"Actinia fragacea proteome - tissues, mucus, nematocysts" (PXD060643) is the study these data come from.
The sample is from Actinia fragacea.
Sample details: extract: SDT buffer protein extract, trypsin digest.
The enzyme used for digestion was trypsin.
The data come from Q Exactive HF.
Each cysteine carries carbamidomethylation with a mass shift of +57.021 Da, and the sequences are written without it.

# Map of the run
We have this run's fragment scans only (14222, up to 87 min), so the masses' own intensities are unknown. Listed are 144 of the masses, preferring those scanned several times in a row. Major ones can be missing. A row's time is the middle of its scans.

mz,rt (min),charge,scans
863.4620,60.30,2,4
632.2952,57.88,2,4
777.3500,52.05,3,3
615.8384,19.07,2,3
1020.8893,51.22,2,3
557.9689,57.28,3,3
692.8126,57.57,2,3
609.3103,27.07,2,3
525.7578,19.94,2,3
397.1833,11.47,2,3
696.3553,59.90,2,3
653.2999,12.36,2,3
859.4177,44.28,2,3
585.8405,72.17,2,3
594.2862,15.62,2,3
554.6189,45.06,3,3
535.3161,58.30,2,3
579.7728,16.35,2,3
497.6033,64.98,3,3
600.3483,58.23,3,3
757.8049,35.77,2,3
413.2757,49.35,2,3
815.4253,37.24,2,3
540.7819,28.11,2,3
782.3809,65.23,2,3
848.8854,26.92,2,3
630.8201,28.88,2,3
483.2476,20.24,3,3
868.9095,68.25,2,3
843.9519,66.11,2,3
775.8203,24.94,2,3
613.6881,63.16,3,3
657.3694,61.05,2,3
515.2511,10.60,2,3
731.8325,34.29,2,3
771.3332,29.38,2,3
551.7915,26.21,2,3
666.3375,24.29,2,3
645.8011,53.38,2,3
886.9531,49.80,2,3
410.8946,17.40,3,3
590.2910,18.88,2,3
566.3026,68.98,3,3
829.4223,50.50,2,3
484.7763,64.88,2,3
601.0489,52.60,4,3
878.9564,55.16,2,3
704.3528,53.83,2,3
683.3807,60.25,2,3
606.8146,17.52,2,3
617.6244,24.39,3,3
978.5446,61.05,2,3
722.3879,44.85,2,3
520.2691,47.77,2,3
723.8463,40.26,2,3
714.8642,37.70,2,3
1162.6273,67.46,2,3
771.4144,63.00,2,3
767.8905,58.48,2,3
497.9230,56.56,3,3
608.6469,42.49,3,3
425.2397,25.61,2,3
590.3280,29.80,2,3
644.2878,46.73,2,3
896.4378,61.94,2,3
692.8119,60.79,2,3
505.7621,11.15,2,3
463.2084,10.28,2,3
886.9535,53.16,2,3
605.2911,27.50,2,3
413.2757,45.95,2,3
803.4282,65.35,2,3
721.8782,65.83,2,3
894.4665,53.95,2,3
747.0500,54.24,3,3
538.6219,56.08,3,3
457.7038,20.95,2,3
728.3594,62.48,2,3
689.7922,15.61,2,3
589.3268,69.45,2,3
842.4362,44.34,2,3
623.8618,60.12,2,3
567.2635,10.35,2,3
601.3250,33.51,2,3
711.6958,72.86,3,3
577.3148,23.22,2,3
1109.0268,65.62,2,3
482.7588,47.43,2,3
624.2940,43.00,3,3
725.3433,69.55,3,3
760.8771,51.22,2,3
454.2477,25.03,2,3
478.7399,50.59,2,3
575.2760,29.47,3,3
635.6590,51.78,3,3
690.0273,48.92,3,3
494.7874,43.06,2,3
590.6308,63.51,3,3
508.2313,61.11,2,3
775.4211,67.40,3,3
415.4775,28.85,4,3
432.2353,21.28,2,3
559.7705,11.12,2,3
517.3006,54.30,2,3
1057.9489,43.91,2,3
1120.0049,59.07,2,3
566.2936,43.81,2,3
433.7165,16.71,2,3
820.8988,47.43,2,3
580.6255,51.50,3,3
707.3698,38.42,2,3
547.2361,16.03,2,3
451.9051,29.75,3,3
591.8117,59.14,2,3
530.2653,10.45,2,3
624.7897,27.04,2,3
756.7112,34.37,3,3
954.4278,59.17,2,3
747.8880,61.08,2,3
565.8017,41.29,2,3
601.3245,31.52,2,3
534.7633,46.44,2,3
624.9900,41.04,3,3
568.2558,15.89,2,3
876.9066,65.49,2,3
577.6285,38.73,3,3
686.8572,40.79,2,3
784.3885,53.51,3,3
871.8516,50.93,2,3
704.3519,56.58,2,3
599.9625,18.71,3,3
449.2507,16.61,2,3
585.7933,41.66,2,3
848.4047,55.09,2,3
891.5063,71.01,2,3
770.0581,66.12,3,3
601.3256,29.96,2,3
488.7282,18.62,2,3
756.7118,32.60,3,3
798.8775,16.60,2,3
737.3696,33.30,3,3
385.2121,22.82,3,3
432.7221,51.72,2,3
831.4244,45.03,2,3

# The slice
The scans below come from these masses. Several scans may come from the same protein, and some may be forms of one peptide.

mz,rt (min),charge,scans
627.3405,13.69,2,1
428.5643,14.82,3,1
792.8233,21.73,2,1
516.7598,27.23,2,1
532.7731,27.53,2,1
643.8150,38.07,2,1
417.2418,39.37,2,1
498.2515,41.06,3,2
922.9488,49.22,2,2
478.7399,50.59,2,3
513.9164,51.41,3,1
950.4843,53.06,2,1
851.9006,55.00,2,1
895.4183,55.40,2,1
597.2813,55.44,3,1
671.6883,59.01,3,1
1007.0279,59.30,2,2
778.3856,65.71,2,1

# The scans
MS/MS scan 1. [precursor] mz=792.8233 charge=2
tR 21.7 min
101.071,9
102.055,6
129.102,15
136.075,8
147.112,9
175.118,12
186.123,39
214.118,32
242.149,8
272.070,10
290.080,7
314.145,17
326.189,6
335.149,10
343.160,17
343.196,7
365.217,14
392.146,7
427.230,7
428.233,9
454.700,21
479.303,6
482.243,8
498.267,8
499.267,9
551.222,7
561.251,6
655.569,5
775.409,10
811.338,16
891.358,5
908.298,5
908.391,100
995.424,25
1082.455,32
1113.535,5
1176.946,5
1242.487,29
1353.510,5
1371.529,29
Suggested sequence: NVECSSPPYSECR
Confidence: 99%
Protein: Uncharacterized protein LOC116307005 (LOC116307005, A0A6P8J4T9, Actinia tenebrosa)
Peak labels:
  175.118 y1
  335.149 y2
  551.222 y4
  811.338 y6
  908.391 y7
  454.700 y7^2+
  995.424 y8
  1082.455 y9
  1242.487 y10
  1371.529 y11
  214.118 b2
  343.160 b3
  891.358 y7-17
  1353.510 y11-18
  186.123 a2
  272.070 int EC-18
  290.080 int EC
  102.055 immonium E
  136.075 immonium Y

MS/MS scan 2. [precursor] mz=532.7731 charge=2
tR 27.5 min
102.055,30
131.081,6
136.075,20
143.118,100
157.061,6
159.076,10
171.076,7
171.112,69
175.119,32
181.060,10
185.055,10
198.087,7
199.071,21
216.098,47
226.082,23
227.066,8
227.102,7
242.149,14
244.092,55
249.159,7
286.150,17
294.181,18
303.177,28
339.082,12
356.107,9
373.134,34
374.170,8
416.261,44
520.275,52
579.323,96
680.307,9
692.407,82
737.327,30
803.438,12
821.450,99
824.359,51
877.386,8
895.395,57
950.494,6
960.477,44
Suggested sequence: NEELYIQR
Confidence: 99%
Protein: Cytosolic non-specific dipeptidase-like isoform X1 (LOC116307316, A0A6P8J1E9, Actinia tenebrosa)
Peak labels:
  175.119 y1
  303.177 y2
  416.261 y3
  579.323 y4
  692.407 y5
  821.450 y6
  950.494 y7
  244.092 b2
  373.134 b3
  286.150 y2-17
  803.438 y6-18
  226.082 b2-18
  227.066 b2-17
  356.107 b3-17
  216.098 a2
  102.055 immonium E
  136.075 immonium Y
Likely co-fragmented peptide: GLASGCPEFK [z=2] - b2 171.112, b3 242.149, y2 294.181, y4 520.275, y5 680.307, y6 737.327, y7 824.359, y8 895.395

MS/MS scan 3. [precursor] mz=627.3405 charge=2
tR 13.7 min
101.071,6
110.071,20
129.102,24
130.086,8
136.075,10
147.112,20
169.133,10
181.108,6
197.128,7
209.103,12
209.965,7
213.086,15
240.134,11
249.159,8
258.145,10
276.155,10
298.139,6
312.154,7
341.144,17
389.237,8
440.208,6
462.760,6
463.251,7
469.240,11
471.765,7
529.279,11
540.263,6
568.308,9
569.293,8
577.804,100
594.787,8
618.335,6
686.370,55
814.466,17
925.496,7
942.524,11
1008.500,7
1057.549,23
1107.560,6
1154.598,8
Suggested sequence: VPDQKPAEIEK
Confidence: 99%
Protein: Cytosolic non-specific dipeptidase-like isoform X1 (LOC116307316, A0A6P8J1E9, Actinia tenebrosa)
Peak labels:
  147.112 y1
  276.155 y2
  389.237 y3
  686.370 y6
  814.466 y7
  942.524 y8
  471.765 y8^2+
  1057.549 y9
  529.279 y9^2+
  1154.598 y10
  577.804 y10^2+
  197.128 b2
  312.154 b3
  440.208 b4
  568.308 b5
  1107.560 b10
  129.102 y1-18
  130.086 y1-17
  258.145 y2-18
  925.496 y8-17
  462.760 y8-18^2+
  463.251 y8-17^2+
  569.293 y10-17^2+
  169.133 a2
  618.335 prec-18^2+
  213.086 int PD
  298.139 int PAE
  341.144 int PDQ
  469.240 int PDQK
  540.263 int PAEIE
  101.071 immonium Q

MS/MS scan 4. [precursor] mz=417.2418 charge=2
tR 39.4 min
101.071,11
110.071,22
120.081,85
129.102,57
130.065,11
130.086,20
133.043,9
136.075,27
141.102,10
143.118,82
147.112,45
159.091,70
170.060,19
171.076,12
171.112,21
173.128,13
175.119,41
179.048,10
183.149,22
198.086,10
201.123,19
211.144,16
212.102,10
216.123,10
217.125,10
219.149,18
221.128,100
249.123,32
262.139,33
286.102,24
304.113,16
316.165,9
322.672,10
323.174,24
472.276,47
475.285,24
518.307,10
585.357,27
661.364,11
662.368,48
Suggested sequence: TFLPIDK
Confidence: 90%
Protein: Uncharacterized protein LOC116294682 (LOC116294682, A0A6P8HRM2, Actinia tenebrosa)
Peak labels:
  147.112 y1
  262.139 y2
  472.276 y4
  585.357 y5
  249.123 b2
  129.102 y1-18
  130.086 y1-17
  221.128 a2
  120.081 immonium F

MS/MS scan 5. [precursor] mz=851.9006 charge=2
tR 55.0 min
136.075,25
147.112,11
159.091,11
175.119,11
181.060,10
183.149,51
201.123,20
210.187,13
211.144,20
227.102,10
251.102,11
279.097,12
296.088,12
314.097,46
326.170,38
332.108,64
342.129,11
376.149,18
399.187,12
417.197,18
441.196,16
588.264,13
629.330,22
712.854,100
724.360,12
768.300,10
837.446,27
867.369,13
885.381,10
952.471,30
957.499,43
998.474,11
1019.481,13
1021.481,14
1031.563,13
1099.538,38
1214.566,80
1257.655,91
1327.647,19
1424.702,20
Suggested sequence: YDPIDFDLEEYRK
Confidence: 99%
Protein: Cytosolic non-specific dipeptidase-like isoform X1 (LOC116307316, A0A6P8J1E9, Actinia tenebrosa)
Peak labels:
  147.112 y1
  724.360 y5
  837.446 y6
  952.471 y7
  1099.538 y8
  1214.566 y9
  1327.647 y10
  1424.702 y11
  712.854 y11^2+
  279.097 b2
  376.149 b3
  251.102 a2
  326.170 int DPI
  441.196 int DPID
  588.264 int PIDFD
  136.075 immonium Y

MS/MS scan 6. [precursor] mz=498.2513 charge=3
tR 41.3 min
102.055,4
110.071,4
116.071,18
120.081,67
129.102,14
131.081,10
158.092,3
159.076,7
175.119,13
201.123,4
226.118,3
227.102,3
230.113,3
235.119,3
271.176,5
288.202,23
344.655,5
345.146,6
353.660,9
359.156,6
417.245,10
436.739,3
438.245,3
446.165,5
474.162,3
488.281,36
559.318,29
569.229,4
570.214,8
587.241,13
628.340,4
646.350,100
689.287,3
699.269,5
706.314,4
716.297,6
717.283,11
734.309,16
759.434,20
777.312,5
Suggested sequence: DKDGNGFISAAELR
Confidence: 95%
Protein: Calmodulin-like protein 12 (LOC116309061, A0A6P8J6M5, Actinia tenebrosa)
Peak labels:
  175.119 y1
  288.202 y2
  417.245 y3
  488.281 y4
  559.318 y5
  646.350 y6
  759.434 y7
  359.156 b3
  587.241 b6
  734.309 b7
  158.092 y1-17
  271.176 y2-17
  628.340 y6-18
  226.118 b2-18
  227.102 b2-17
  569.229 b6-18
  570.214 b6-17
  716.297 b7-18
  717.283 b7-17
  706.314 a7
  131.081 int SA-28
  159.076 int SA
  201.123 int IS
  230.113 int SAA
  102.055 immonium E
  120.081 immonium F

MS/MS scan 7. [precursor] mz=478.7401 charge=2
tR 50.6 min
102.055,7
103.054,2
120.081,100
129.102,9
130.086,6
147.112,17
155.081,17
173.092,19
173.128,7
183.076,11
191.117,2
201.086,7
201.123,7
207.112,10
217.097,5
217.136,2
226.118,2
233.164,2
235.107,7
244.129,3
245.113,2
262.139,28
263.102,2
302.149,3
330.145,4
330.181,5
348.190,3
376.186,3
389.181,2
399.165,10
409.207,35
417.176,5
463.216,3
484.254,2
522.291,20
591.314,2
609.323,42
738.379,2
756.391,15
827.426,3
Suggested sequence: EAFSLFDK
Confidence: 99%
Protein: Calmodulin-like protein 12 (LOC116309061, A0A6P8J6M5, Actinia tenebrosa)
Peak labels:
  147.112 y1
  262.139 y2
  409.207 y3
  522.291 y4
  609.323 y5
  756.391 y6
  827.426 y7
  201.086 b2
  129.102 y1-18
  130.086 y1-17
  244.129 y2-18
  245.113 y2-17
  591.314 y5-18
  738.379 y6-18
  183.076 b2-18
  330.145 b3-18
  417.176 b4-18
  102.055 a1
  173.092 a2
  173.128 int SL-28
  201.123 int SL
  207.112 int FS-28
  217.097 int FS-18
  235.107 int FS
  263.102 int FD
  330.181 int FSL-18
  348.190 int FSL
  376.186 int LFD
  463.216 int SLFD
  120.081 immonium F

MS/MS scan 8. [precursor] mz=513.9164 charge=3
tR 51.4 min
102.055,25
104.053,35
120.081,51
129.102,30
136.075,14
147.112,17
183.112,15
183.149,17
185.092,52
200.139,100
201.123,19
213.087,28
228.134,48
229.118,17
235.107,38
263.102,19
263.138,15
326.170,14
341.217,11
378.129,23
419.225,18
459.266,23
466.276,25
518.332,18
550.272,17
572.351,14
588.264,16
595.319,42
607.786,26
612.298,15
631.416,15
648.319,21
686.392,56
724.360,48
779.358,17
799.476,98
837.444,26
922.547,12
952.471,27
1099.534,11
Relative to scan 5, the neutral mass is about 163.06 Da lighter. Shared peaks include that scan's y1, y5, y6, y7 and y8. Moved by the same mass: scan 5's b3 to 213.087 (b2 here).
Suggested sequence: DPIDFDLEEYRK
Confidence: 99%
Protein: Cytosolic non-specific dipeptidase-like isoform X1 (LOC116307316, A0A6P8J1E9, Actinia tenebrosa)
Peak labels:
  147.112 y1
  466.276 y3
  595.319 y4
  724.360 y5
  837.444 y6
  419.225 y6^2+
  952.471 y7
  1099.534 y8
  550.272 y8^2+
  607.786 y9^2+
  213.087 b2
  326.170 b3
  588.264 b5
  129.102 y1-18
  185.092 a2
  378.129 int DFD
  102.055 immonium E
  120.081 immonium F
  136.075 immonium Y

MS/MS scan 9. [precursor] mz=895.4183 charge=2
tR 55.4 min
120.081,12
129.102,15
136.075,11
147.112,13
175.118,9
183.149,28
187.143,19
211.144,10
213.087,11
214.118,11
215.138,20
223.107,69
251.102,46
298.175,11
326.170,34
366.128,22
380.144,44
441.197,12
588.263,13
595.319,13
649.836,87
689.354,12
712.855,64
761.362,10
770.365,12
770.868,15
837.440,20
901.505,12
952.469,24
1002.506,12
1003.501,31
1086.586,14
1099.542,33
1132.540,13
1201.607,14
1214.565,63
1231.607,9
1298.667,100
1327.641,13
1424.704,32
Against scan 5, the neutral mass is about 87.04 Da heavier. Shared peaks include that scan's y1, y6, y7, y8, y9, y10, y11 and y11^2+. Shifted by that mass: scan 5's b2 to 366.128 (b3 here).
Suggested sequence: SYDPIDFDLEEYRK
Confidence: 99%
Protein: Cytosolic non-specific dipeptidase-like isoform X1 (LOC116307316, A0A6P8J1E9, Actinia tenebrosa)
Peak labels:
  147.112 y1
  595.319 y4
  837.440 y6
  952.469 y7
  1099.542 y8
  1214.565 y9
  1327.641 y10
  1424.704 y11
  712.855 y11^2+
  770.365 y12^2+
  251.102 b2
  366.128 b3
  129.102 y1-18
  761.362 y12-18^2+
  223.107 a2
  183.149 int PI-28
  211.144 int PI
  213.087 int DP
  326.170 int DPI
  441.197 int DPID
  588.263 int PIDFD
  120.081 immonium F
  136.075 immonium Y
  770.868 y12^2+ M+1

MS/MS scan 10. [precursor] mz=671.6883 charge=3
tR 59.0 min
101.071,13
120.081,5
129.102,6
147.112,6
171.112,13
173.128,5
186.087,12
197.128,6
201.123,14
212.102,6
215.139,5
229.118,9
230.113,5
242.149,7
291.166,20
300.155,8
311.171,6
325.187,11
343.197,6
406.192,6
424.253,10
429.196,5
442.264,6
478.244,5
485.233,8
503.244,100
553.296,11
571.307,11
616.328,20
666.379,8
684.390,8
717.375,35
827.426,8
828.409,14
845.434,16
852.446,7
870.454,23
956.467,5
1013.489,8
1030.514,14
Suggested sequence: LGATVELADIGQQTLPDGSK
Confidence: 99%
Protein: Cytosolic non-specific dipeptidase-like isoform X1 (LOC116307316, A0A6P8J1E9, Actinia tenebrosa)
Peak labels:
  147.112 y1
  291.166 y3
  406.192 y4
  503.244 y5
  616.328 y6
  717.375 y7
  845.434 y8
  1030.514 y10
  171.112 b2
  242.149 b3
  343.197 b4
  442.264 b5
  571.307 b6
  684.390 b7
  870.454 b9
  129.102 y1-18
  485.233 y5-18
  300.155 y6-17^2+
  827.426 y8-18
  828.409 y8-17
  956.467 y9-17
  478.244 y9-18^2+
  1013.489 y10-17
  325.187 b4-18
  424.253 b5-18
  553.296 b6-18
  666.379 b7-18
  852.446 b9-18
  173.128 int TV-28
  186.087 int GQ
  197.128 int TL-18
  201.123 int TV
  212.102 int QT-18
  215.139 int TL
  229.118 int VE
  230.113 int QT
  429.196 int ELAD
  101.071 immonium Q

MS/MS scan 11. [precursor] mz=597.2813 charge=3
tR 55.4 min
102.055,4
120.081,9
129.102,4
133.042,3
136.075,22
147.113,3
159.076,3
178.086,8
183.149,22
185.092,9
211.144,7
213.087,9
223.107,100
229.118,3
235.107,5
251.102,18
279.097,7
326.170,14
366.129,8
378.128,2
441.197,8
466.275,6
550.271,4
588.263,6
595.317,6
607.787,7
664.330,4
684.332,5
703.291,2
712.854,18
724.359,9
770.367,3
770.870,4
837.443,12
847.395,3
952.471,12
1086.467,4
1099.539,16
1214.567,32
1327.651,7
Same neutral mass as scan 9, in a different charge state and at about the same time. Shared peaks include scan 9's y4, y6, y7, y8, y9, y10, y11^2+ and y12^2+.
Suggested sequence: SYDPIDFDLEEYRK
Confidence: 99%
Protein: Cytosolic non-specific dipeptidase-like isoform X1 (LOC116307316, A0A6P8J1E9, Actinia tenebrosa)
Peak labels:
  147.113 y1
  466.275 y3
  595.317 y4
  724.359 y5
  837.443 y6
  952.471 y7
  1099.539 y8
  550.271 y8^2+
  1214.567 y9
  607.787 y9^2+
  1327.651 y10
  664.330 y10^2+
  712.854 y11^2+
  770.367 y12^2+
  251.102 b2
  366.129 b3
  129.102 y1-18
  223.107 a2
  183.149 int PI-28
  185.092 int DP-28
  211.144 int PI
  213.087 int DP
  229.118 int ID
  279.097 int YD
  326.170 int DPI
  378.128 int DFD
  441.197 int DPID
  588.263 int PIDFD
  102.055 immonium E
  120.081 immonium F
  136.075 immonium Y
  770.870 y12^2+ M+1

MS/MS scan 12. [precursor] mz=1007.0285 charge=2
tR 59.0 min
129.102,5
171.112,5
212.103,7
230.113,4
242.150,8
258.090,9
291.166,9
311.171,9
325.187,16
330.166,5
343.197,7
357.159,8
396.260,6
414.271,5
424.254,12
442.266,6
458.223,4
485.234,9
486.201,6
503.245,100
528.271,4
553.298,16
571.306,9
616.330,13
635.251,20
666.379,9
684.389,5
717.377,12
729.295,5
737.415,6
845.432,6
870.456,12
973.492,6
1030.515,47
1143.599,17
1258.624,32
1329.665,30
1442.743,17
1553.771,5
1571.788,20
Same neutral mass as scan 10, at another charge and at about the same time. Shared peaks include that scan's b7, b9, y3, y5, y6, y7, y8 and y10.
Suggested sequence: LGATVELADIGQQTLPDGSK
Confidence: 99%
Protein: Cytosolic non-specific dipeptidase-like isoform X1 (LOC116307316, A0A6P8J1E9, Actinia tenebrosa)
Peak labels:
  291.166 y3
  503.245 y5
  616.330 y6
  717.377 y7
  845.432 y8
  973.492 y9
  1030.515 y10
  1143.599 y11
  1258.624 y12
  1329.665 y13
  1442.743 y14
  1571.788 y15
  171.112 b2
  242.150 b3
  343.197 b4
  442.266 b5
  571.306 b6
  684.389 b7
  870.456 b9
  129.102 y1-18
  485.234 y5-18
  1553.771 y15-18
  325.187 b4-18
  424.254 b5-18
  553.298 b6-18
  666.379 b7-18
  737.415 b8-18
  414.271 a5
  212.103 int QT-18
  230.113 int QT
  330.166 int TVE

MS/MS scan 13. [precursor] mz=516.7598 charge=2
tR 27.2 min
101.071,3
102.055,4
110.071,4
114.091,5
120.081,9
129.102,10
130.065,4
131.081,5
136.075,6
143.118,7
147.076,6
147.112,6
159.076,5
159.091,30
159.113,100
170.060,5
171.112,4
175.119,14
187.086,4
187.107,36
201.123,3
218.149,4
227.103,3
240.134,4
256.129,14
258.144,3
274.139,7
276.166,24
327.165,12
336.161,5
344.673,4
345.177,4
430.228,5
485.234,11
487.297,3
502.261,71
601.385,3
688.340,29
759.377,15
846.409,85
Suggested sequence: SVSAWPETR
Confidence: 99%
Protein: Cytosolic non-specific dipeptidase-like isoform X1 (LOC116307316, A0A6P8J1E9, Actinia tenebrosa)
Peak labels:
  175.119 y1
  276.166 y2
  502.261 y4
  688.340 y5
  344.673 y5^2+
  759.377 y6
  846.409 y7
  187.107 b2
  274.139 b3
  345.177 b4
  485.234 y4-17
  336.161 y5-17^2+
  256.129 b3-18
  327.165 b4-18
  159.113 a2
  131.081 int SA-28
  159.076 int SA
  227.103 int PE
  240.134 int VSA-18
  258.144 int VSA
  102.055 immonium E
  159.091 immonium W

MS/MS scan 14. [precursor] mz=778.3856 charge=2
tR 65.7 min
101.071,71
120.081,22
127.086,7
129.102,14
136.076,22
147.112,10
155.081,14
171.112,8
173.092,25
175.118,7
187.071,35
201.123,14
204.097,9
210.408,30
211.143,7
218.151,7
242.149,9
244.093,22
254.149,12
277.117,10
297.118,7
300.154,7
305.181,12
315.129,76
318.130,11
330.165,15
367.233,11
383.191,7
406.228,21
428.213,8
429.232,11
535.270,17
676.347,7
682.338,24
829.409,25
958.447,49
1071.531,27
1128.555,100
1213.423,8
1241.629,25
Suggested sequence: ADQLGLEFFETSAK
Confidence: 99%
Protein: a variant or close relative of Ras-related protein Rab-1A (LOC116302738, A0A6P8ILU8, Actinia tenebrosa)
Peak labels:
  147.112 y1
  218.151 y2
  305.181 y3
  406.228 y4
  535.270 y5
  682.338 y6
  829.409 y7
  958.447 y8
  1071.531 y9
  1128.555 y10
  1241.629 y11
  187.071 b2
  315.129 b3
  428.213 b4
  129.102 y1-18
  201.123 y2-17
  676.347 y12-18^2+
  297.118 b3-18
  171.112 int LG
  242.149 int QL
  244.093 int DQ
  277.117 int EF
  300.154 int GLE
  318.130 int ETS
  101.071 immonium Q
  120.081 immonium F

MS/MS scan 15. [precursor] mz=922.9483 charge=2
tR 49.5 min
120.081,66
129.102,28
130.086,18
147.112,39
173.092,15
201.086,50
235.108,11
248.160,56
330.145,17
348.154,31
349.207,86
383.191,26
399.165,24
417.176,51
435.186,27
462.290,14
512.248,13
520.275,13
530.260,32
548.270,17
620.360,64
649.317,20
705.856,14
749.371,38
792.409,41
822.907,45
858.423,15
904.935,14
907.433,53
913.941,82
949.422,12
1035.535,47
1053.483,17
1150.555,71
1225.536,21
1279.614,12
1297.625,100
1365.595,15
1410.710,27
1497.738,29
Against scan 7, the neutral mass is about 888.42 Da heavier. Recurring here: that scan's b2 and y1. Shifted by that mass: that scan's y2 to 1150.555 (y11 here), y3 to 1297.625 (y12 here), y4 to 1410.710 (y13 here), y5 to 1497.738 (y14 here).
Suggested sequence: EAFSLFDKDGDGTITTK
Confidence: 99%
Protein: Calmodulin-like protein 12 (LOC116309061, A0A6P8J6M5, Actinia tenebrosa)
Peak labels:
  147.112 y1
  248.160 y2
  349.207 y3
  462.290 y4
  620.360 y6
  792.409 y8
  907.433 y9
  1035.535 y10
  1150.555 y11
  1297.625 y12
  649.317 y12^2+
  1410.710 y13
  705.856 y13^2+
  1497.738 y14
  749.371 y14^2+
  822.907 y15^2+
  858.423 y16^2+
  201.086 b2
  348.154 b3
  435.186 b4
  548.270 b5
  1053.483 b9
  1225.536 b11
  129.102 y1-18
  130.086 y1-17
  1279.614 y12-18
  330.145 b3-18
  417.176 b4-18
  530.260 b5-18
  1365.595 b13-18
  173.092 a2
  520.275 a5
  913.941 prec-18^2+
  235.108 int FS
  120.081 immonium F

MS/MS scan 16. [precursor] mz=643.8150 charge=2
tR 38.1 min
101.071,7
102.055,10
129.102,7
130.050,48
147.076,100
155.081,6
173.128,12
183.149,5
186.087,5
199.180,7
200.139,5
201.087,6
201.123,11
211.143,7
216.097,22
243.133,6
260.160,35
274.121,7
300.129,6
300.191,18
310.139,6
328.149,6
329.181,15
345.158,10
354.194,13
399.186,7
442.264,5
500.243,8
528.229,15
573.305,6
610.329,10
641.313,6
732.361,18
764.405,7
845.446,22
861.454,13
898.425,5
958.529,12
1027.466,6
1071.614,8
Suggested sequence: SLGQNPTEAELQ
Confidence: 85%
Protein: Calmodulin-like protein 12 (LOC116309061, A0A6P8J6M5, Actinia tenebrosa)
Peak labels:
  147.076 y1
  260.160 y2
  201.123 b2
  500.243 b5
  898.425 b9
  1027.466 b10
  130.050 y1-17
  243.133 y2-17
  173.128 a2
  186.087 int GQ
  201.087 int EA
  300.129 int GQN
  310.139 int PTE-18
  328.149 int PTE
  399.186 int PTEA
  528.229 int PTEAE
  641.313 int PTEAEL
  101.071 immonium Q
  102.055 immonium E

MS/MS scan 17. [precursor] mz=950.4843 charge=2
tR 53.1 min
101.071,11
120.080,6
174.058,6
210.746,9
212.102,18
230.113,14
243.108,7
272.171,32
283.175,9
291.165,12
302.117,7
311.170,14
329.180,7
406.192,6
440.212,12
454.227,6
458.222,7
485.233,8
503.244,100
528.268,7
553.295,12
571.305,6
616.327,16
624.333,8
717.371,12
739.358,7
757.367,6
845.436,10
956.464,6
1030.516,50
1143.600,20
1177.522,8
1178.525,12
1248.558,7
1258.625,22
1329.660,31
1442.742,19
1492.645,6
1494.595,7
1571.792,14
Relative to scan 12, this peptide measures about 113.09 Da lighter. The peaks in common include that scan's y7, y8, y10, y11, y12, y13, y14 and y15. Shifted by that mass: that scan's b4 to 230.113 (b3 here), b5 to 329.180 (b4 here), b6 to 458.222 (b5 here), b7 to 571.305 (b6 here), b9 to 757.367 (b8 here).
Suggested sequence: GATVELADIGQQTLPDGSK
Confidence: 99%
Protein: Cytosolic non-specific dipeptidase-like isoform X1 (LOC116307316, A0A6P8J1E9, Actinia tenebrosa)
Peak labels:
  291.165 y3
  406.192 y4
  503.244 y5
  616.327 y6
  717.371 y7
  845.436 y8
  1030.516 y10
  1143.600 y11
  1258.625 y12
  1329.660 y13
  1442.742 y14
  1571.792 y15
  230.113 b3
  329.180 b4
  458.222 b5
  571.305 b6
  757.367 b8
  485.233 y5-18
  956.464 y9-17
  212.102 b3-18
  311.170 b4-18
  440.212 b5-18
  553.295 b6-18
  624.333 b7-18
  739.358 b8-18
  101.071 a2

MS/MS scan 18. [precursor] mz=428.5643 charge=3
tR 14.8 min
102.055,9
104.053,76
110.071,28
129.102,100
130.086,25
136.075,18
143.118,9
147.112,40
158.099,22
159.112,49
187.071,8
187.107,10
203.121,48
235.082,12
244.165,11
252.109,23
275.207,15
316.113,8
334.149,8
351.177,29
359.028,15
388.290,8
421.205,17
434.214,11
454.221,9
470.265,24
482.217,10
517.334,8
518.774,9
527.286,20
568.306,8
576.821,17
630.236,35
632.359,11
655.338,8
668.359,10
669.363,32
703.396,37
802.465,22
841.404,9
Suggested sequence: MVNHVADELKK
Confidence: 99%
Protein: Cytosolic non-specific dipeptidase-like isoform X1 (LOC116307316, A0A6P8J1E9, Actinia tenebrosa)
Peak labels:
  147.112 y1
  275.207 y2
  388.290 y3
  517.334 y4
  632.359 y5
  703.396 y6
  802.465 y7
  470.265 y8^2+
  527.286 y9^2+
  576.821 y10^2+
  482.217 b4
  129.102 y1-18
  130.086 y1-17
  518.774 y9-17^2+
  568.306 y10-17^2+
  203.121 a2
  454.221 a4
  187.071 int AD
  252.109 int NH
  316.113 int ADE
  351.177 int VNH
  102.055 immonium E
  104.053 immonium M
  110.071 immonium H

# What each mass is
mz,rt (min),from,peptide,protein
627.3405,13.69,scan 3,VPDQKPAEIEK,Cytosolic non-specific dipeptidase-like isoform X1 (A0A6P8J1E9)
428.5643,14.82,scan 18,MVNHVADELKK,Cytosolic non-specific dipeptidase-like isoform X1 (A0A6P8J1E9)
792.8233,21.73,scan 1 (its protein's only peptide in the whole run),NVECSSPPYSECR,Uncharacterized protein LOC116307005 (A0A6P8J4T9) (rests on one peptide)
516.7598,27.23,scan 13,SVSAWPETR,Cytosolic non-specific dipeptidase-like isoform X1 (A0A6P8J1E9)
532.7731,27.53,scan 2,NEELYIQR,Cytosolic non-specific dipeptidase-like isoform X1 (A0A6P8J1E9)
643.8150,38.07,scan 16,SLGQNPTEAELQ,Calmodulin-like protein 12 (A0A6P8J6M5)
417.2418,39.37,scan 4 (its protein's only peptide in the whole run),TFLPIDK,Uncharacterized protein LOC116294682 (A0A6P8HRM2) (rests on one peptide)
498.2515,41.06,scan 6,DKDGNGFISAAELR,Calmodulin-like protein 12 (A0A6P8J6M5)
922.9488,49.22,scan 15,EAFSLFDKDGDGTITTK,Calmodulin-like protein 12 (A0A6P8J6M5)
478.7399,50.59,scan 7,EAFSLFDK,Calmodulin-like protein 12 (A0A6P8J6M5)
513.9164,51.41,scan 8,DPIDFDLEEYRK,Cytosolic non-specific dipeptidase-like isoform X1 (A0A6P8J1E9)
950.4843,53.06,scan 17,GATVELADIGQQTLPDGSK,Cytosolic non-specific dipeptidase-like isoform X1 (A0A6P8J1E9)
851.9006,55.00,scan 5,YDPIDFDLEEYRK,Cytosolic non-specific dipeptidase-like isoform X1 (A0A6P8J1E9)
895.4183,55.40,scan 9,SYDPIDFDLEEYRK,Cytosolic non-specific dipeptidase-like isoform X1 (A0A6P8J1E9)
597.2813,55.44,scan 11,SYDPIDFDLEEYRK,Cytosolic non-specific dipeptidase-like isoform X1 (A0A6P8J1E9)
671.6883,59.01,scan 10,LGATVELADIGQQTLPDGSK,Cytosolic non-specific dipeptidase-like isoform X1 (A0A6P8J1E9)
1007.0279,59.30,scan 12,LGATVELADIGQQTLPDGSK,Cytosolic non-specific dipeptidase-like isoform X1 (A0A6P8J1E9)
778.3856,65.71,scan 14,ADQLGLEFFETSAK,a variant or close relative of Ras-related protein Rab-1A (A0A6P8ILU8)

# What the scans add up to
- Scans 2, 3, 5, 8, 9, 10, 11, 12, 13, 17 and 18: 9 peptides of Cytosolic non-specific dipeptidase-like isoform X1 (LOC116307316, A0A6P8J1E9, Actinia tenebrosa). These scans cover residues 16-23, 32-40, 46-76, 278-291 and 347-357 of its 475 residues.
- Scans 6, 7, 15 and 16: 4 peptides of Calmodulin-like protein 12 (LOC116309061, A0A6P8J6M5, Actinia tenebrosa). These scans cover residues 15-31, 39-50 and 94-107 of its 447 residues.